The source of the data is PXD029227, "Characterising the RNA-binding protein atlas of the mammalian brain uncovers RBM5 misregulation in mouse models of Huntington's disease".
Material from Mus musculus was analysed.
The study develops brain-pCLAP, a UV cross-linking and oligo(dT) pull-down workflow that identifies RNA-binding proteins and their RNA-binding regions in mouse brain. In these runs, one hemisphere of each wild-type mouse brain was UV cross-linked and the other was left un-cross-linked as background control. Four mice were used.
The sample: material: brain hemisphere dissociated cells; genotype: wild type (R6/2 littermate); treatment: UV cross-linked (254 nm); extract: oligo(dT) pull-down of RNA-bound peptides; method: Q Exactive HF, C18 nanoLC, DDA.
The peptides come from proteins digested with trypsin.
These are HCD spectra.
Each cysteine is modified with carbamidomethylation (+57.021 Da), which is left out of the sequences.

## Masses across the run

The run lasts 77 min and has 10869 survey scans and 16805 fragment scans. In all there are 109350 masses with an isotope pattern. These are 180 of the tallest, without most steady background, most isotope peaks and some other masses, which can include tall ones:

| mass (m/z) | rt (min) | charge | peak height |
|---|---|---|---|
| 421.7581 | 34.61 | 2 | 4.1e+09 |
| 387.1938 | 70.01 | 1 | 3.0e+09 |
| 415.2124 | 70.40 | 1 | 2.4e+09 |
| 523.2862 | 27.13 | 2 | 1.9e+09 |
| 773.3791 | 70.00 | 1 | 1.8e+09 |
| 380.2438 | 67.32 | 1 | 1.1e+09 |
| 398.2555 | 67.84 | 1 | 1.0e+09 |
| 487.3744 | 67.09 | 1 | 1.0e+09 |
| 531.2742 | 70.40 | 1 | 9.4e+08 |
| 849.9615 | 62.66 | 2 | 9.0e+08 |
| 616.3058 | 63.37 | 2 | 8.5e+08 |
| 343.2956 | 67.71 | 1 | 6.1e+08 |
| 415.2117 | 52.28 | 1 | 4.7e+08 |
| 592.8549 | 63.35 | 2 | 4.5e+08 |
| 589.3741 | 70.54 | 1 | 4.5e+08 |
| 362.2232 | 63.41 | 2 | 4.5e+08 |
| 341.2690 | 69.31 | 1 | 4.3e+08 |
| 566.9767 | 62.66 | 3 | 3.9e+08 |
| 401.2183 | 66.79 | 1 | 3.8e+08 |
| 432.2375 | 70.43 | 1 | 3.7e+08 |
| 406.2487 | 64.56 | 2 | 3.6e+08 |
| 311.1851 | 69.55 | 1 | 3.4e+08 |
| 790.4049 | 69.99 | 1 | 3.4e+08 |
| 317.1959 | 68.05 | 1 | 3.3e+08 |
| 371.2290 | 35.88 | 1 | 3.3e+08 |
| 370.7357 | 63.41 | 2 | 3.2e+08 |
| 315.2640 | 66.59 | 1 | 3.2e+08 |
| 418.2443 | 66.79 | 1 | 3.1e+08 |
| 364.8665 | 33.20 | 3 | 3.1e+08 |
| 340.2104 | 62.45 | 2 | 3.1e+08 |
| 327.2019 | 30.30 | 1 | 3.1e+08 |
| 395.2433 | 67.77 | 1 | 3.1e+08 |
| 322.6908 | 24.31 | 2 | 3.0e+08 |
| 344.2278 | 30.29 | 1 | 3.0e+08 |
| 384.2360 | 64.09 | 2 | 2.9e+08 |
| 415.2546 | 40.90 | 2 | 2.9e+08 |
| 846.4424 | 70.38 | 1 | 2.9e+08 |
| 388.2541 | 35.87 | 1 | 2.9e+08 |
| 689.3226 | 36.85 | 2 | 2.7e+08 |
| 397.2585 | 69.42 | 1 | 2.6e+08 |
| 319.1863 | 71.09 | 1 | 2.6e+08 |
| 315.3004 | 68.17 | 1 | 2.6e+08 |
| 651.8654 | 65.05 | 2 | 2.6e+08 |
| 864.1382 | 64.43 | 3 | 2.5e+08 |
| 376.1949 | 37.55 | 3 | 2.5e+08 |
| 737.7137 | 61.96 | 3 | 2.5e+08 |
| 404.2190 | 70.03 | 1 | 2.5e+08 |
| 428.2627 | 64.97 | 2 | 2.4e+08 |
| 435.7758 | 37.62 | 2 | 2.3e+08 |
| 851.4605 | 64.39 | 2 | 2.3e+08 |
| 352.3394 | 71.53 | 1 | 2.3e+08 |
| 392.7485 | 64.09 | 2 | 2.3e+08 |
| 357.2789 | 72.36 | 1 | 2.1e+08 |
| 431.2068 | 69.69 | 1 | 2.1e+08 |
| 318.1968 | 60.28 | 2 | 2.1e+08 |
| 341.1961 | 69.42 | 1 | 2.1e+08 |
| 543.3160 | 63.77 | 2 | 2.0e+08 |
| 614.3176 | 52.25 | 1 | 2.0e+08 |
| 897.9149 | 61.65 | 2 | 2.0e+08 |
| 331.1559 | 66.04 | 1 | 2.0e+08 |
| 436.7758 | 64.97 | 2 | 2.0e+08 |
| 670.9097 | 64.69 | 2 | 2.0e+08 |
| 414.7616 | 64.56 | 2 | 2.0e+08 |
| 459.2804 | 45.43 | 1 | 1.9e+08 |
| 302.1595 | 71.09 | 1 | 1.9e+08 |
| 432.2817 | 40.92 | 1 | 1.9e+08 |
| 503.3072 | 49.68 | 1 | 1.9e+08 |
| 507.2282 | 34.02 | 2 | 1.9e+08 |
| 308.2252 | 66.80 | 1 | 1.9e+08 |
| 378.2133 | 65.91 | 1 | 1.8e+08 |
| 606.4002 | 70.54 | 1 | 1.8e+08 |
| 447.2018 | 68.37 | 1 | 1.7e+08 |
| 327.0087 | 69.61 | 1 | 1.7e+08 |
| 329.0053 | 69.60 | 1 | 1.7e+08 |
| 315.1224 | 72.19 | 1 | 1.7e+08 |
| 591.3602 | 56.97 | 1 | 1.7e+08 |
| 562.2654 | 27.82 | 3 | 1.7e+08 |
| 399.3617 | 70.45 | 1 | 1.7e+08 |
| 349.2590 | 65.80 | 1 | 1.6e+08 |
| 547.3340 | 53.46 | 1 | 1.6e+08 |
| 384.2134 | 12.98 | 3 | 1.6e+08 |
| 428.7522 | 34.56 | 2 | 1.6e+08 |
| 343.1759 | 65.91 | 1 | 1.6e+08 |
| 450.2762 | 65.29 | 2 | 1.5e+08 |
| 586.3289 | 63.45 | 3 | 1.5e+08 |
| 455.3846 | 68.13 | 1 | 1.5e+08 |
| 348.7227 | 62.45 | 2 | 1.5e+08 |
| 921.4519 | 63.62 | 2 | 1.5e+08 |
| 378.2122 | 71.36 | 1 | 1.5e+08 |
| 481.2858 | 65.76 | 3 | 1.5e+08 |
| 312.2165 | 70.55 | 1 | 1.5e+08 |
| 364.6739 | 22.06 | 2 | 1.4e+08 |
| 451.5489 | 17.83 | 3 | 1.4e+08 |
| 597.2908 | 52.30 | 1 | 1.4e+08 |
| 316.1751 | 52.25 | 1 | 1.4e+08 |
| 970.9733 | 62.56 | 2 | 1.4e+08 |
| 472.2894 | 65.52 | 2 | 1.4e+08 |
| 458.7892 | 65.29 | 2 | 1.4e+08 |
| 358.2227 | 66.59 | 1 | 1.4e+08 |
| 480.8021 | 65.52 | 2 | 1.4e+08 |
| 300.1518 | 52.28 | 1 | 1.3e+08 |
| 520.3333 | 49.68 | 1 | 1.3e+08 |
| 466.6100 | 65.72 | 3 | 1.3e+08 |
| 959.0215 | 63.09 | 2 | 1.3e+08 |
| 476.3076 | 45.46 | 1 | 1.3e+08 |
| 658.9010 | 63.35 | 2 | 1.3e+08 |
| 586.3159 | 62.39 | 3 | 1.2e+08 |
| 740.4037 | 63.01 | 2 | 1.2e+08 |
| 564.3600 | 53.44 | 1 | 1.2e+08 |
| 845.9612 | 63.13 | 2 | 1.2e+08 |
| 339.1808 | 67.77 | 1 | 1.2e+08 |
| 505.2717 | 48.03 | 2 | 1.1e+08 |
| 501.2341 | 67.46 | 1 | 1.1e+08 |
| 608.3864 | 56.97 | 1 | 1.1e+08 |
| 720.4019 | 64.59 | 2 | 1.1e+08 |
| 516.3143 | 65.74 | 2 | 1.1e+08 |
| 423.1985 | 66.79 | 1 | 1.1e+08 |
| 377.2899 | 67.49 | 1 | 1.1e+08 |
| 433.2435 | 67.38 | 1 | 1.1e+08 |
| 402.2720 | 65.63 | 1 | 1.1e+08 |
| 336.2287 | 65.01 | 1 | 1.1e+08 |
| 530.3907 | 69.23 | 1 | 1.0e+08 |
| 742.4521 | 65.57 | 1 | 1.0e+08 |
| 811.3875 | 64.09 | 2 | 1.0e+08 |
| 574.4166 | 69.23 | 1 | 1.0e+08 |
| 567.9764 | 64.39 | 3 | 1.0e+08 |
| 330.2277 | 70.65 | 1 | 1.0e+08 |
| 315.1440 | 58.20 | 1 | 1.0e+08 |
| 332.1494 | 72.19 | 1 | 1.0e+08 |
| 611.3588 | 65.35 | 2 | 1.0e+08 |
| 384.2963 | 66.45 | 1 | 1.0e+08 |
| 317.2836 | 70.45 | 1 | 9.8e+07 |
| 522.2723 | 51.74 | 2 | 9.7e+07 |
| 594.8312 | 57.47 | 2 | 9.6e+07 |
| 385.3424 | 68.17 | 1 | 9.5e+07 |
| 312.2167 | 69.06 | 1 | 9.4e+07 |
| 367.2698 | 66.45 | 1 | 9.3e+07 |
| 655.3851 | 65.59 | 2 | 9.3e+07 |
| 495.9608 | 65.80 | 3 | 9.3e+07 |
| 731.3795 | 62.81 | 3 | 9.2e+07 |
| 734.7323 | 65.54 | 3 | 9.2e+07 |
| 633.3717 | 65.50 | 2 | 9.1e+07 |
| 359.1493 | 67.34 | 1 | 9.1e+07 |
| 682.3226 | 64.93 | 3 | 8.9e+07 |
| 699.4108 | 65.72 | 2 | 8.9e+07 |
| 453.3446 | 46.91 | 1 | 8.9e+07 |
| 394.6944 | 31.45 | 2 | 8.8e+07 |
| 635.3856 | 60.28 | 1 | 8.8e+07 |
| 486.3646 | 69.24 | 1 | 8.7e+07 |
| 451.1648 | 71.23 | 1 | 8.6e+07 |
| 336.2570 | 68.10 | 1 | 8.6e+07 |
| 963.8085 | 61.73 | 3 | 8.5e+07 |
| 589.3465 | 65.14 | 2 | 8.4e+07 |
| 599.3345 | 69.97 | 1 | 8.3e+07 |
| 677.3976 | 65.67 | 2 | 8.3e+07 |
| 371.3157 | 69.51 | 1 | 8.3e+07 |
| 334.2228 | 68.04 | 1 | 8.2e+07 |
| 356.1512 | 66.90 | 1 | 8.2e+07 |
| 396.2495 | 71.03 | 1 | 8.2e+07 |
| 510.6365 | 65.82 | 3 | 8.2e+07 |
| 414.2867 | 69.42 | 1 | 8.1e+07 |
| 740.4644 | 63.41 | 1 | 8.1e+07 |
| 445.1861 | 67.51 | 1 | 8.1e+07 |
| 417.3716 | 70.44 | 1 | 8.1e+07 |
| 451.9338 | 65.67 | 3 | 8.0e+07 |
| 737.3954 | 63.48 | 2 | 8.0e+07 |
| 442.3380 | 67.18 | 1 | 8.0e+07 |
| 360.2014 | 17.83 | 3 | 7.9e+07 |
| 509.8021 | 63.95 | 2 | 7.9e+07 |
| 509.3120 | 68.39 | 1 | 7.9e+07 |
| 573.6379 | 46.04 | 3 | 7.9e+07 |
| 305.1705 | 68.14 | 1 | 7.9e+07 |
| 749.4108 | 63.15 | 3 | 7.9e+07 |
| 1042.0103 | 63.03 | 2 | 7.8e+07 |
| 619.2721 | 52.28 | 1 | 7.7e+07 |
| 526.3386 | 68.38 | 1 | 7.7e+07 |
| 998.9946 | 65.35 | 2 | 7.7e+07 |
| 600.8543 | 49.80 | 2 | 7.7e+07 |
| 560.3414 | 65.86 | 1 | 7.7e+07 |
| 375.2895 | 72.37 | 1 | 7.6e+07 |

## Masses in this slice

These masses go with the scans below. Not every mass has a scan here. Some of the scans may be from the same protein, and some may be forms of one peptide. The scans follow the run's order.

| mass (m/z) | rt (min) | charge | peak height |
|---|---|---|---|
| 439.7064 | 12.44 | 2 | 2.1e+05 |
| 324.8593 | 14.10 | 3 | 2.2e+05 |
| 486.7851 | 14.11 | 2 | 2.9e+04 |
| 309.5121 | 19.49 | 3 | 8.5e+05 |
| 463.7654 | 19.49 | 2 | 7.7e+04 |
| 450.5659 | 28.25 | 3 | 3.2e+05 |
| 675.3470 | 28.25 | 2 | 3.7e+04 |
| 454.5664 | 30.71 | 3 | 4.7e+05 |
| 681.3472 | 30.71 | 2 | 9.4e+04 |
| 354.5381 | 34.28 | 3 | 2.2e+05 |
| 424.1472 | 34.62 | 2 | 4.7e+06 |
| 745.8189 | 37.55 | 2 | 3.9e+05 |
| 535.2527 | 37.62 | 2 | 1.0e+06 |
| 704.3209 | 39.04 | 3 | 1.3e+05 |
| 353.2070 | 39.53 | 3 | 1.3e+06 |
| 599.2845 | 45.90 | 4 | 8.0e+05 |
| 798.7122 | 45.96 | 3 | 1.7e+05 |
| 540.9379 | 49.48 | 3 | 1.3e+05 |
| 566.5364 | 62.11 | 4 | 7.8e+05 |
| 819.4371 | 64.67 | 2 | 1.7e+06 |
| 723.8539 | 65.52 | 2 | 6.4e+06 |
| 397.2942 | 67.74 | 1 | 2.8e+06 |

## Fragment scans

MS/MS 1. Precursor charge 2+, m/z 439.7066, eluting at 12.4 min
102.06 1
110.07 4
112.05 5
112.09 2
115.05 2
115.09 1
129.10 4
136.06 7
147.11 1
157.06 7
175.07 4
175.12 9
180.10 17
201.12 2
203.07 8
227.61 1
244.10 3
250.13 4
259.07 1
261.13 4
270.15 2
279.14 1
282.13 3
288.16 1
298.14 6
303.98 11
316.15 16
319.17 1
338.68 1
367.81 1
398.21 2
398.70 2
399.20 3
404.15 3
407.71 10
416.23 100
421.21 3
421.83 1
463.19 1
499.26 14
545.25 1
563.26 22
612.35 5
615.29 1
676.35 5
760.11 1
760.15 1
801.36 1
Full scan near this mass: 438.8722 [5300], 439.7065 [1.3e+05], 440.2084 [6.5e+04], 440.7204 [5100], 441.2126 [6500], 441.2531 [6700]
Ranked matches:
1. SDIM(ox)PSGR | 99%
Protein: Pumilio homolog 2 (Pum2, Q80U58)
Assigned peaks: 416.23 -> y4, 563.26 -> y5, 316.15 -> b3, 499.26 -> y5-CH4SO, 407.71 -> prec-CH4SO^2, 175.12 -> y1, 203.07 -> b2, 298.14 -> b3-H2O, 612.35 -> y6-CH4SO, 676.35 -> y6, 261.13 -> internal IM(ox), 250.13 -> y5-CH4SO^2, 175.07 -> a2, 282.13 -> y5^2, 399.20 -> y4-NH3, 398.21 -> y4-H2O, 112.09 -> imm(R-NH3), 463.19 -> b4, 288.16 -> a3, 319.17 -> y3, 545.25 -> y5-H2O, 338.68 -> y6^2

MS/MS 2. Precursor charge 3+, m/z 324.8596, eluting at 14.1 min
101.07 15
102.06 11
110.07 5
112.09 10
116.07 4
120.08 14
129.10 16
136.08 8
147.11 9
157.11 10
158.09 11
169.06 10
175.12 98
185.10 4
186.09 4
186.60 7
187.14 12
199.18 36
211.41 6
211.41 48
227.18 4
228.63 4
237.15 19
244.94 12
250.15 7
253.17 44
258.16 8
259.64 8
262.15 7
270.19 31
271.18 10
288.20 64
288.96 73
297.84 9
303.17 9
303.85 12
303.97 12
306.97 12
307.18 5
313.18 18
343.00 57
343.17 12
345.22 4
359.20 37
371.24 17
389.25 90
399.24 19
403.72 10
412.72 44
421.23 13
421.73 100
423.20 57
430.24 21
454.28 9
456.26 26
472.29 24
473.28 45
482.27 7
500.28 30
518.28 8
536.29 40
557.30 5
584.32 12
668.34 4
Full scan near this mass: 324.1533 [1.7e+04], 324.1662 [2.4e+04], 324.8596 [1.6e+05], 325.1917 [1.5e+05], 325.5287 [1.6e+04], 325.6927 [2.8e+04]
Ranked matches:
1. LREGQTLR | 99%
Protein: HCLS1-associated protein X-1 (Hax1, O35387)
Assigned peaks: 421.73 -> y7-NH3^2, 175.12 -> y1, 389.25 -> y3, 288.20 -> y2, 253.17 -> b2-NH3, 270.19 -> b2, 500.28 -> y4-NH3, 456.26 -> b4, 430.24 -> y7^2, 399.24 -> b3, 371.24 -> a3, 101.07 -> imm(Q), 421.23 -> y7-H2O^2, 343.17 -> internal REG, 584.32 -> b5, 102.06 -> imm(E), 158.09 -> y1-NH3, 271.18 -> y2-NH3, 157.11 -> y1-H2O, 112.09 -> imm(R-NH3), 250.15 -> y4-H2O^2, 557.30 -> y5-NH3, 228.63 -> b4^2, 668.34 -> b6-NH3, 186.09 -> internal GQ

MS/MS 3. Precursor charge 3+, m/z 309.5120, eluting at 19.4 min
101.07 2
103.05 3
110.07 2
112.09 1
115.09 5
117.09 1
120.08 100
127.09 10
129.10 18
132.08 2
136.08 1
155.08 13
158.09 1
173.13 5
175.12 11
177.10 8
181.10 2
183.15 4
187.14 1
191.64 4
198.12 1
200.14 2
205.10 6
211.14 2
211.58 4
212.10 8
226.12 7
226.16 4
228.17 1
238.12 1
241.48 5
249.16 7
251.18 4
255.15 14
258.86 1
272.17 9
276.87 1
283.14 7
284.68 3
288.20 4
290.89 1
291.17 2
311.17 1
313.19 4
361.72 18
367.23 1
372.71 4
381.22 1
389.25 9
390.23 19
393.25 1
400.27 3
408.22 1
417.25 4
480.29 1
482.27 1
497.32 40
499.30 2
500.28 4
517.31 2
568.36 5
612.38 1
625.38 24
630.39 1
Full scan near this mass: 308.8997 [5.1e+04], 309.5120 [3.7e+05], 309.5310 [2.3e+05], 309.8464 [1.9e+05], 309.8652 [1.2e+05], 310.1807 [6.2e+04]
Ranked matches:
1. FGPGAPKPR | 99%
Protein: Cholesterol 24-hydroxylase (Cyp46a1, Q9WVK8)
Assigned peaks: 120.08 -> imm(F), 497.32 -> y4, 625.38 -> y6, 390.23 -> y8^2, 361.72 -> y7^2, 255.15 -> y2-NH3, 155.08 -> internal GP, 175.12 -> y1, 127.09 -> internal GP-CO, 272.17 -> y2, 212.10 -> internal GPG, 177.10 -> a2, 283.14 -> internal GPGA, 226.12 -> internal PGA, 249.16 -> y4^2, 205.10 -> b2, 241.48 -> y7^3, 568.36 -> y5, 226.16 -> internal PK, 313.19 -> y6^2, 284.68 -> y5^2, 400.27 -> y3, 480.29 -> y4-NH3, 158.09 -> y1-NH3, 112.09 -> imm(R-NH3)

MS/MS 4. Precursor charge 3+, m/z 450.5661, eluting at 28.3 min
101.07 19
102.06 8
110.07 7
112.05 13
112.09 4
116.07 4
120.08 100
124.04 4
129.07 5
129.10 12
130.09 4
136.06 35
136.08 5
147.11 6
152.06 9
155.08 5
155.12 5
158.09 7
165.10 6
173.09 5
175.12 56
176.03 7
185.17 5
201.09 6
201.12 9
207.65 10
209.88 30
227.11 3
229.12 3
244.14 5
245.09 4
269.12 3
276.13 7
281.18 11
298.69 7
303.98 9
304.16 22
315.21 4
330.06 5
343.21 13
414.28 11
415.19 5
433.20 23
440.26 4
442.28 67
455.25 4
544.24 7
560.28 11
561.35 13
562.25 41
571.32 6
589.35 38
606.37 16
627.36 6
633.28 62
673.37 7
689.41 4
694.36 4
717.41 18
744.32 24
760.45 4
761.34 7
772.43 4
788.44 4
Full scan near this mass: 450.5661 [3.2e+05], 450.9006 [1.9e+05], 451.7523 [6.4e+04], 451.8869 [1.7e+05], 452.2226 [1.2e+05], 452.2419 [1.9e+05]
Ranked matches:
1. SRVVFQAEEER | 99%
Protein: Unconventional myosin-Va (Myo5a, Q99104)
Assigned peaks: 120.08 -> imm(F), 442.28 -> b4, 633.28 -> y5, 175.12 -> y1, 562.25 -> y4, 589.35 -> b5, 744.32 -> y6-NH3, 433.20 -> y3, 304.16 -> y2, 101.07 -> imm(Q), 717.41 -> b6, 561.35 -> a5, 343.21 -> b3, 414.28 -> a4, 102.06 -> imm(E), 544.24 -> y4-H2O, 158.09 -> y1-NH3, 761.34 -> y6, 276.13 -> internal FQ, 201.09 -> internal AE, 415.19 -> y3-H2O, 173.09 -> internal AE-CO, 244.14 -> b2, 112.09 -> imm(R-NH3), 788.44 -> b7, 315.21 -> a3, 689.41 -> a6, 760.45 -> a7, 227.11 -> b2-NH3

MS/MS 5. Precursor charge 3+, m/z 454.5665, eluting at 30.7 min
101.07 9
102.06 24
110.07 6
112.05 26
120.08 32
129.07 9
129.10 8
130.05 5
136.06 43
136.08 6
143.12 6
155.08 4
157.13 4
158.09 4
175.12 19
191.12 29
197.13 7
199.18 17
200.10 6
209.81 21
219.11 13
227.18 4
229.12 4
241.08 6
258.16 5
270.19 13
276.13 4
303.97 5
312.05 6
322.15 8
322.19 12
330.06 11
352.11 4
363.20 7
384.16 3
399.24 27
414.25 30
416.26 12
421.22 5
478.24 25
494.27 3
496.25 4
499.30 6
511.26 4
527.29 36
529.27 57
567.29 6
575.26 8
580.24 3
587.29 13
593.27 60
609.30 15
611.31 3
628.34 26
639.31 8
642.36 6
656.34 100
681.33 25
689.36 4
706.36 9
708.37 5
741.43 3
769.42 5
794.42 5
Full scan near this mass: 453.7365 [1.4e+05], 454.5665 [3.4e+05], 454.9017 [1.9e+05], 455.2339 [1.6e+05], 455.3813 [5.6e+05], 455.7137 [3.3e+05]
Ranked matches:
1. RLEQEIDGVM(ox)R | 99%
Protein: Voltage-dependent calcium channel subunit alpha-2/delta-2 (Cacna2d2, Q6PHS9)
Assigned peaks: 656.34 -> b5, 593.27 -> y5, 529.27 -> y5-CH4SO, 527.29 -> b4, 414.25 -> y4-CH4SO, 191.12 -> b3-H2O^2, 399.24 -> b3, 628.34 -> a5, 478.24 -> y4, 102.06 -> imm(E), 175.12 -> y1, 270.19 -> b2, 101.07 -> imm(Q), 706.36 -> y6, 639.31 -> b5-NH3, 322.15 -> y2, 575.26 -> y5-H2O, 499.30 -> a4, 642.36 -> y6-CH4SO, 258.16 -> y2-CH4SO, 421.22 -> y3, 769.42 -> b6, 158.09 -> y1-NH3, 741.43 -> a6

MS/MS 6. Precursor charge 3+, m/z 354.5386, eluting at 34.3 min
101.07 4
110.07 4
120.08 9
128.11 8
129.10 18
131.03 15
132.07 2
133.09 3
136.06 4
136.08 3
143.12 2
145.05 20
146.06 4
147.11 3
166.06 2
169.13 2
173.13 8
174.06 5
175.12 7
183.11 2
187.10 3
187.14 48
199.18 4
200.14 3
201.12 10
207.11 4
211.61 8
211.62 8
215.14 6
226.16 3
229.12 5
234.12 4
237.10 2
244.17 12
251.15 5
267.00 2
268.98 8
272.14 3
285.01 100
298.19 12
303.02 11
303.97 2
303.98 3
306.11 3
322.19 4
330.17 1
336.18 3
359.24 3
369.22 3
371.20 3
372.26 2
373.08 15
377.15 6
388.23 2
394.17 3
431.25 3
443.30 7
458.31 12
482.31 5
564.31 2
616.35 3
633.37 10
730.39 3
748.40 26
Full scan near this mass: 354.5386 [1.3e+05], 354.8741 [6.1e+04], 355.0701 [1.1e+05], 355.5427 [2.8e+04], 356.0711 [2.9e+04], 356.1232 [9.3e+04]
Ranked matches:
1. VTLDW(kyn)AKPK | 90%
Protein: Nucleolin (Ncl, P09405)
Assigned peaks: 748.40 -> y6, 129.10 -> y1-H2O, 244.17 -> y2, 633.37 -> y5, 201.12 -> b2, 173.13 -> a2, 443.30 -> y4, 147.11 -> y1, 616.35 -> y5-NH3, 226.16 -> y2-H2O, 431.25 -> y7^2, 730.39 -> y6-H2O, 372.26 -> y3, 183.11 -> b2-H2O

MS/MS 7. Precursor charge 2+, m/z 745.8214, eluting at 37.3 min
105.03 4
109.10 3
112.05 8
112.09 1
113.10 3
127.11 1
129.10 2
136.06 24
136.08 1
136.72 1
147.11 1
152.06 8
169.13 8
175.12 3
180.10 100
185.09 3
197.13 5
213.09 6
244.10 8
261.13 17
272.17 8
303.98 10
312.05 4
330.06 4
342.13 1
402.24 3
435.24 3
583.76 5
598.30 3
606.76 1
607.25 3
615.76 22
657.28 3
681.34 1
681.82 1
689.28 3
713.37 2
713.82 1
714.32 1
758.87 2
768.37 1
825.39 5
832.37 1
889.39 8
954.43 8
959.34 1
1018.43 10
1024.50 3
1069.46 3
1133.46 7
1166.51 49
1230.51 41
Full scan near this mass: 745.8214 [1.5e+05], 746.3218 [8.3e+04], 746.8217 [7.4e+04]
Ranked matches:
1. LM(ox)PDEGSM(ox)YYPR | 99%
Protein: Ganglioside-induced differentiation-associated protein 1 (Gdap1, O88741)
Assigned peaks: 1166.51 -> y10-CH4SO, 1230.51 -> y10, 615.76 -> y10^2, 261.13 -> b2, 1018.43 -> y8, 272.17 -> y2, 954.43 -> y8-CH4SO, 889.39 -> y7, 1133.46 -> y9, 583.76 -> y10-CH4SO^2, 197.13 -> b2-CH4SO, 825.39 -> y7-CH4SO, 175.12 -> y1, 598.30 -> y4, 435.24 -> y3, 1069.46 -> y9-CH4SO, 689.28 -> y11^2, 657.28 -> y11-CH4SO^2, 681.34 -> y5-CH4SO, 136.08 -> imm(Y), 768.37 -> y6-CH4SO, 714.32 -> prec-CH4SO^2 M+1, 713.82 -> prec-CH4SO^2, 112.09 -> imm(R-NH3), 342.13 -> internal PDE, 606.76 -> y10-H2O^2, 832.37 -> y6

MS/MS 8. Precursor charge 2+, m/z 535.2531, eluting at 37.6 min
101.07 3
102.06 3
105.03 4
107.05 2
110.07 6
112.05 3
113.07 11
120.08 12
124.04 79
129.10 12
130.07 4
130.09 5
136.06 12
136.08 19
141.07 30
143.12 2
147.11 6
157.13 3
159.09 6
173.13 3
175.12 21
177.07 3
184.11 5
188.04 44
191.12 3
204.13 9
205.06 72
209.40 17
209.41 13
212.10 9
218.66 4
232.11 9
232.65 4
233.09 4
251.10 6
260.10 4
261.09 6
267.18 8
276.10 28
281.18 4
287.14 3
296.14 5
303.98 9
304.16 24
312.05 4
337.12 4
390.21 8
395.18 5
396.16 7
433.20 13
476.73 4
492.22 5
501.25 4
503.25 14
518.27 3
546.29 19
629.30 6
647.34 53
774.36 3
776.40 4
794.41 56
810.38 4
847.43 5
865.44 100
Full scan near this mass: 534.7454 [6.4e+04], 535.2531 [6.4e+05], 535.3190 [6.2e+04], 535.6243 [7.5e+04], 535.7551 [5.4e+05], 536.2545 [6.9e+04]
Ranked matches:
1. GM(ox)AFTLEER | 99%
Protein: NADP-dependent malic enzyme, mitochondrial (Me3, Q8BMF3)
Assigned peaks: 865.44 -> y7, 205.06 -> b2, 794.41 -> y6, 647.34 -> y5, 141.07 -> b2-CH4SO, 276.10 -> b3, 304.16 -> y2, 175.12 -> y1, 546.29 -> y4, 503.25 -> prec-CH4SO^2, 433.20 -> y3, 120.08 -> imm(F), 212.10 -> b3-CH4SO, 847.43 -> y7-H2O, 776.40 -> y6-H2O, 102.06 -> imm(E), 287.14 -> y2-NH3

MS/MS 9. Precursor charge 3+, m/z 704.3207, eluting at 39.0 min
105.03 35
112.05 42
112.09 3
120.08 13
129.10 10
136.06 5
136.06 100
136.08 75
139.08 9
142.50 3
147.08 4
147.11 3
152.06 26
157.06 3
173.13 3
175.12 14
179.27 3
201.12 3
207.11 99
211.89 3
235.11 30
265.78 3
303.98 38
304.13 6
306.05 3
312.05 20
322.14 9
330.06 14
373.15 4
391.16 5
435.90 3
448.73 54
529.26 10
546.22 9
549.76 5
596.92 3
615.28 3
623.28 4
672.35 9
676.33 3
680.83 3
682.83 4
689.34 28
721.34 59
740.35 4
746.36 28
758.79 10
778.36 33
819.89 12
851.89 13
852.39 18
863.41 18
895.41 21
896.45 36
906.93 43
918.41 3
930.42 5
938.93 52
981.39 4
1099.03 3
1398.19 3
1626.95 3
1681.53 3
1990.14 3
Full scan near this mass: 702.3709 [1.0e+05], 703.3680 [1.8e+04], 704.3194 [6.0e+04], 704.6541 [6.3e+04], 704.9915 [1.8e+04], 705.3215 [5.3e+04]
Ranked matches:
1. AYSSFNPVM(ox)SDPNRPPCR | 99%
Protein: Carboxypeptidase E (Cpe, Q00493)
Assigned peaks: 207.11 -> a2, 136.08 -> imm(Y), 721.34 -> y12^2, 448.73 -> y7^2, 938.93 -> y16^2, 906.93 -> y16-CH4SO^2, 896.45 -> y7, 778.36 -> y13^2, 235.11 -> b2, 746.36 -> y13-CH4SO^2, 689.34 -> y12-CH4SO^2, 895.41 -> y15^2, 863.41 -> y15-CH4SO^2, 852.39 -> y14^2 M+1, 175.12 -> y1, 851.89 -> y14^2, 120.08 -> imm(F), 819.89 -> y14-CH4SO^2, 529.26 -> y4, 546.22 -> internal PVM(ox)SD, 322.14 -> b3, 304.13 -> b3-H2O, 391.16 -> b4-H2O, 930.42 -> y16-NH3^2, 549.76 -> y9^2, 623.28 -> y10^2, 112.09 -> imm(R-NH3)

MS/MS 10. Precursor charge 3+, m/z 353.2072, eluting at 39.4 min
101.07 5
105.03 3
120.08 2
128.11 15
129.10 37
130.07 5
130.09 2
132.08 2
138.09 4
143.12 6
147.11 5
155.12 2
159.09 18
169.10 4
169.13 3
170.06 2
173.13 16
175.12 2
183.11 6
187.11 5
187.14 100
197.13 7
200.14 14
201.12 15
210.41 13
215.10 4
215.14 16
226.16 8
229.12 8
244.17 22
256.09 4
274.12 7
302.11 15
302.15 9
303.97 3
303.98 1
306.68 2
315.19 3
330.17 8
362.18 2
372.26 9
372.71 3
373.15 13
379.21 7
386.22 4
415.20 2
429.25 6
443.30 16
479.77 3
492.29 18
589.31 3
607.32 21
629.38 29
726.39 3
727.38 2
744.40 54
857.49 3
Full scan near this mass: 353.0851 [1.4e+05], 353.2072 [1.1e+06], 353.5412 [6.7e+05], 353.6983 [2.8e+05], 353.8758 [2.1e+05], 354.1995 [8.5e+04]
Relative to scan 6, the neutral mass is about 3.99 Da lighter. The peaks in common include scan 6's b2, y1, y2, y3 and y4. Shifted by that mass, divided by the ion's charge: that scan's y5 to 629.38, y6 to 744.40, y7^2 to 429.25.
Ranked matches:
1. VTLDWAKPK | 99%
Protein: Nucleolin (Ncl, P09405)
Assigned peaks: 744.40 -> y6, 129.10 -> y1-H2O, 629.38 -> y5, 244.17 -> y2, 159.09 -> imm(W), 173.13 -> a2, 443.30 -> y4, 201.12 -> b2, 373.15 -> internal DWA, 372.26 -> y3, 330.17 -> internal TLD, 226.16 -> y2-H2O, 183.11 -> b2-H2O, 429.25 -> y7^2, 147.11 -> y1, 386.22 -> internal WAK, 372.71 -> y6^2, 857.49 -> y7, 315.19 -> y5^2, 726.39 -> y6-H2O, 479.77 -> y8^2, 306.68 -> y5-NH3^2, 727.38 -> y6-NH3, 130.09 -> y1-NH3, 415.20 -> internal LDW

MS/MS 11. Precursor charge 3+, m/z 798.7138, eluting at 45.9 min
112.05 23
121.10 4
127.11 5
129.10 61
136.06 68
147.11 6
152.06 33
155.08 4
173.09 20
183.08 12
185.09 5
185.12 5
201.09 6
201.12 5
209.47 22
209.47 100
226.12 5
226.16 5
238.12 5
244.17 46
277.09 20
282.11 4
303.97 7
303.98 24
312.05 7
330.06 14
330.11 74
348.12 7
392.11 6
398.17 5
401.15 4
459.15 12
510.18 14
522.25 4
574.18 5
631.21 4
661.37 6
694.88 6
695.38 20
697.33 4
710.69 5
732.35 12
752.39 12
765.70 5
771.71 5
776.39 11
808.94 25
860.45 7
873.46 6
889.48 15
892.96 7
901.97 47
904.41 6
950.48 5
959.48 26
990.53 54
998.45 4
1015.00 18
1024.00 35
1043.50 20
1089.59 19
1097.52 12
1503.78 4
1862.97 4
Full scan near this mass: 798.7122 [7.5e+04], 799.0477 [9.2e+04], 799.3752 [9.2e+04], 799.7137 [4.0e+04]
Compared with scan 10, this peptide measures about 1336.52 Da heavier. Recurring here: that scan's y1 and y2. Shifted by that mass, divided by the ion's charge: that scan's y7^2 to 1097.52 (y19^2 here).
Ranked matches:
1. EAM(ox)EDGEIDGNKVTLDW(diox)AKPK | 90%
Protein: Nucleolin (Ncl, P09405)
Assigned peaks: 330.11 -> b3-H2O, 129.10 -> y1-H2O, 990.53 -> y8, 901.97 -> y16^2, 244.17 -> y2, 1024.00 -> y18^2, 959.48 -> y17^2, 808.94 -> y14^2, 277.09 -> internal M(ox)E, 173.09 -> a2, 1089.59 -> y9, 1015.00 -> y18-H2O^2, 889.48 -> y7, 459.15 -> b4-H2O, 752.39 -> y13^2, 1097.52 -> y19^2, 183.08 -> b2-H2O, 776.39 -> y6, 348.12 -> b3, 892.96 -> y16-H2O^2, 147.11 -> y1, 201.09 -> b2, 661.37 -> y5, 873.46 -> y15^2, 694.88 -> y12^2, 392.11 -> internal M(ox)ED, 201.12 -> internal VT, 226.16 -> y2-H2O, 950.48 -> y17-H2O^2, 574.18 -> b5-H2O, 1503.78 -> y13, 631.21 -> b6-H2O

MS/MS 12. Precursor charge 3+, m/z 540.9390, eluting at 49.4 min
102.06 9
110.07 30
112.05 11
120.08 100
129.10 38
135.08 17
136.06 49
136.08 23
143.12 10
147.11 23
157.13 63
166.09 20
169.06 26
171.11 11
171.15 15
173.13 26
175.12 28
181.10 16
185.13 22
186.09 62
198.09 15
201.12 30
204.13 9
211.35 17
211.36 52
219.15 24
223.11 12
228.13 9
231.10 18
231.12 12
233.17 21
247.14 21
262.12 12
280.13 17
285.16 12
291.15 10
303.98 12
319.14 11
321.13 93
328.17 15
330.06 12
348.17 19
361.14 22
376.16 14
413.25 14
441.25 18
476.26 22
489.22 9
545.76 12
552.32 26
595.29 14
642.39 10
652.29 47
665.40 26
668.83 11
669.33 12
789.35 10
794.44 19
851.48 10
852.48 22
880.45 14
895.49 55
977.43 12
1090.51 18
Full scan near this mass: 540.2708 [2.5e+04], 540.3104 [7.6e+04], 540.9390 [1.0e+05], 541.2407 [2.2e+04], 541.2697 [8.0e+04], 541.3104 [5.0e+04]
Ranked matches:
1. GQVFVLSTHPYGCR | 99%
Protein: Pumilio homolog 2 (Pum2, Q80U58)
Assigned peaks: 120.08 -> imm(F), 186.09 -> b2, 652.29 -> y5, 110.07 -> imm(H), 175.12 -> y1, 169.06 -> b2-NH3, 136.08 -> imm(Y), 476.26 -> b9-H2O^2, 1090.51 -> y9, 595.29 -> y10^2, 977.43 -> y8, 285.16 -> b3, 545.76 -> y9^2, 669.33 -> y11^2 M+1, 668.83 -> y11^2, 789.35 -> y6, 489.22 -> y8^2

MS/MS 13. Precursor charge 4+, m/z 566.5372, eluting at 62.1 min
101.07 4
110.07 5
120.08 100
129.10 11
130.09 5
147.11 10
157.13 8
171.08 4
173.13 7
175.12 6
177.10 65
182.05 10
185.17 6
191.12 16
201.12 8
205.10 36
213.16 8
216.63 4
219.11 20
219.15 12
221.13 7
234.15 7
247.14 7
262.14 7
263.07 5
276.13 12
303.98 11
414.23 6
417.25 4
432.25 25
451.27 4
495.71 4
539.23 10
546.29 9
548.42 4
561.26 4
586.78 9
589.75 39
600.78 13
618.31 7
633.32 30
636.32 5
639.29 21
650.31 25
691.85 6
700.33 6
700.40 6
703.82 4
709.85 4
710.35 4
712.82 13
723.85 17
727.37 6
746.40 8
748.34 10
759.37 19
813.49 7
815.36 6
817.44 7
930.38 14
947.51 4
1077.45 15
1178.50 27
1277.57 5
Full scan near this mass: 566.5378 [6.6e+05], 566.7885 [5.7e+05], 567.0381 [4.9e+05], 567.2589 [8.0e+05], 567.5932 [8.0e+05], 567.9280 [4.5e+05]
Ranked matches:
1. DM(ox)ASFHERPIVFALSNPTSK | 99%
Protein: NADP-dependent malic enzyme, mitochondrial (Me3, Q8BMF3)
Assigned peaks: 120.08 -> imm(F), 633.32 -> y6, 432.25 -> y4, 650.31 -> b11^2, 759.37 -> b13^2, 723.85 -> b12^2, 600.78 -> b10^2, 129.10 -> y1-H2O, 147.11 -> y1, 546.29 -> y5, 746.40 -> y7, 817.44 -> y8, 234.15 -> y2, 414.23 -> y4-H2O, 263.07 -> b2, 130.09 -> y1-NH3, 110.07 -> imm(H), 216.63 -> y4^2, 495.71 -> b8^2
Apparently also in the isolation window: GFAFVTFDDHDSVDK, charge 3, m/z 567.26; its peaks: 205.10 -> b2, 262.14 -> y2, 276.13 -> b3, 700.33 -> y6, 815.36 -> y7, 930.38 -> y8, 1077.45 -> y9, 1178.50 -> y10, 1277.57 -> y11

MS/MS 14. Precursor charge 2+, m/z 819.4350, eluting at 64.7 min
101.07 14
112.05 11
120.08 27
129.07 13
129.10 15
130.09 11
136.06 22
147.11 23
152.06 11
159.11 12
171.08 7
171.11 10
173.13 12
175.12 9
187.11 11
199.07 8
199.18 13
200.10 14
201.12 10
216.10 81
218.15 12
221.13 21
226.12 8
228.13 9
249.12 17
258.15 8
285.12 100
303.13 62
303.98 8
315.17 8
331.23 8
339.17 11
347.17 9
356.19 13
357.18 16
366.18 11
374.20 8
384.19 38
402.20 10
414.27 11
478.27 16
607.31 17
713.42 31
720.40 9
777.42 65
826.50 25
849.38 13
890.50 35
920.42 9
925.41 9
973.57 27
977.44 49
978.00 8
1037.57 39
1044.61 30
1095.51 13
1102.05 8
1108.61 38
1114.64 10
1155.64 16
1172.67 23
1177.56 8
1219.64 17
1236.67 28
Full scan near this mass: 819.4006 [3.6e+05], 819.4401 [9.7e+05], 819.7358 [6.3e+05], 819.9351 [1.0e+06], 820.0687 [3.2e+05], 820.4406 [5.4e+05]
Ranked matches:
1. TNSVQAFLGLEM(ox)LAK | 99%
Protein: Synaptojanin-1 (Synj1, Q8CHC4)
Assigned peaks: 285.12 -> b3-H2O, 216.10 -> b2, 777.42 -> y7, 303.13 -> b3, 1037.57 -> y9, 384.19 -> b4-H2O, 1108.61 -> y10, 890.50 -> y8, 713.42 -> y7-CH4SO, 1044.61 -> y10-CH4SO, 1236.67 -> y11, 973.57 -> y9-CH4SO, 120.08 -> imm(F), 826.50 -> y8-CH4SO, 1172.67 -> y11-CH4SO, 147.11 -> y1, 1219.64 -> y11-NH3, 607.31 -> y5, 478.27 -> y4, 129.10 -> y1-H2O, 101.07 -> imm(Q), 200.10 -> internal QA, 218.15 -> y2, 159.11 -> internal SV-CO, 187.11 -> internal SV, 130.09 -> y1-NH3, 414.27 -> y4-CH4SO, 171.11 -> internal LG, 201.12 -> y2-NH3, 402.20 -> b4, 347.17 -> internal QAF, 720.40 -> y6, 228.13 -> internal VQ, 374.20 -> a4, 315.17 -> internal SVQ, 331.23 -> y3, 199.07 -> b2-NH3

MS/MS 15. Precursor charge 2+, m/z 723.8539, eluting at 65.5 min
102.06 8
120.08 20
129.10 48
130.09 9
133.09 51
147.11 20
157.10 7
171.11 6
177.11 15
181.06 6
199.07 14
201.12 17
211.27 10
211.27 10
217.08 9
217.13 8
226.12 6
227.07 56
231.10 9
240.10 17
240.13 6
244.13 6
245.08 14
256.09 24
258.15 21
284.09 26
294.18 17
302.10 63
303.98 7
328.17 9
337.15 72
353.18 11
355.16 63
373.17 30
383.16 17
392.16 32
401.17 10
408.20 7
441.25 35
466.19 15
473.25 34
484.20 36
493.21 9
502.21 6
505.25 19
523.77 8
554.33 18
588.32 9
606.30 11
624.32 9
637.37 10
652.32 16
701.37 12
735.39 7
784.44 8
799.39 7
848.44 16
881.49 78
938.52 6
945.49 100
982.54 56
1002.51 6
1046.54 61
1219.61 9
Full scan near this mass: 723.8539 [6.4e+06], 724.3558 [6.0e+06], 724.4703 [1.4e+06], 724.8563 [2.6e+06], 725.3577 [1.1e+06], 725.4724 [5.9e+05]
Ranked matches:
1. EDGVTPFM(ox)IFFK | 99%
Protein: Translationally-controlled tumor protein (Tpt1, P63028)
Assigned peaks: 945.49 -> y7, 881.49 -> y7-CH4SO, 302.10 -> b3, 1046.54 -> y8, 982.54 -> y8-CH4SO, 227.07 -> b2-H2O, 129.10 -> y1-H2O, 484.20 -> b5-H2O, 441.25 -> y3, 473.25 -> y7^2, 392.16 -> internal PFM(ox), 373.17 -> a4, 284.09 -> b3-H2O, 258.15 -> internal GVT, 147.11 -> y1, 120.08 -> imm(F), 505.25 -> internal PFM(ox)I, 554.33 -> y4, 383.16 -> b4-H2O, 294.18 -> y2, 201.12 -> internal VT, 652.32 -> internal PFM(ox)IF, 848.44 -> y6, 245.08 -> b2, 701.37 -> y5, 401.17 -> b4, 637.37 -> y5-CH4SO, 217.08 -> a2, 130.09 -> y1-NH3, 493.21 -> internal TPFM(ox), 102.06 -> a1, 784.44 -> y6-CH4SO, 523.77 -> y8^2, 157.10 -> internal GV, 799.39 -> internal PFM(ox)IFF, 408.20 -> internal FM(ox)I, 502.21 -> b5, 240.13 -> internal GVT-H2O

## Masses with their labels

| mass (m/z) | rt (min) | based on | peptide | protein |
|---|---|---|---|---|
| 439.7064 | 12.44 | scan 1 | SDIM(ox)PSGR | Pum2 |
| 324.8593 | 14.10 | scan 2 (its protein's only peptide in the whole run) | LREGQTLR | Hax1 (rests on one peptide) |
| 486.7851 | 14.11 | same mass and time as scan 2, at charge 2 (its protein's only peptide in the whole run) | LREGQTLR | Hax1 (rests on one peptide) |
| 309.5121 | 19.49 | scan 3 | FGPGAPKPR | Cyp46a1 |
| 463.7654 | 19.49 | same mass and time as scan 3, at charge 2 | FGPGAPKPR | Cyp46a1 |
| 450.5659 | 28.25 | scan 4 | SRVVFQAEEER | Myo5a |
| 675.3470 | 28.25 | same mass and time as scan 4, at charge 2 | SRVVFQAEEER | Myo5a |
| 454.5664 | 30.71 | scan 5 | RLEQEIDGVM(ox)R | Cacna2d2 |
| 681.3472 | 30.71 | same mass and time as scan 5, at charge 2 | RLEQEIDGVM(ox)R | Cacna2d2 |
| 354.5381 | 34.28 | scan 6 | VTLDW(kyn)AKPK | Ncl |
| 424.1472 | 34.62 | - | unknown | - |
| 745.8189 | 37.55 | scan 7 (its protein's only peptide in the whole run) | LM(ox)PDEGSM(ox)YYPR | Gdap1 (rests on one peptide) |
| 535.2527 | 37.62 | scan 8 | GM(ox)AFTLEER | Me3 |
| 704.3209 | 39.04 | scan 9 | AYSSFNPVM(ox)SDPNRPPCR | Cpe |
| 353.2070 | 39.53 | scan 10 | VTLDWAKPK | Ncl |
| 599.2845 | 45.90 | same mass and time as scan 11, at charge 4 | EAM(ox)EDGEIDGNKVTLDW(diox)AKPK | Ncl |
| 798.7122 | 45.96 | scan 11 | EAM(ox)EDGEIDGNKVTLDW(diox)AKPK | Ncl |
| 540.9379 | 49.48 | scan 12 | GQVFVLSTHPYGCR | Pum2 |
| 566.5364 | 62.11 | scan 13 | DM(ox)ASFHERPIVFALSNPTSK | Me3 |
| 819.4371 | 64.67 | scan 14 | TNSVQAFLGLEM(ox)LAK | Synj1 |
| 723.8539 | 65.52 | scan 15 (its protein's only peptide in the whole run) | EDGVTPFM(ox)IFFK | Tpt1 (rests on one peptide) |
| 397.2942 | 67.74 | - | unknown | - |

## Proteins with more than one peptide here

- Scans 1 and 12: 2 peptides of Pumilio homolog 2 (Pum2, Q80U58). These scans cover residues 700-707 and 875-888 of its 1066 residues.
- Scans 6, 10 and 11: 2 peptides of Nucleolin (Ncl, P09405). These scans cover residues 625-645 of its 707 residues.
- Scans 8 and 13: 2 peptides of NADP-dependent malic enzyme, mitochondrial (Me3, Q8BMF3). These scans cover residues 62-70 and 428-447 of its 604 residues.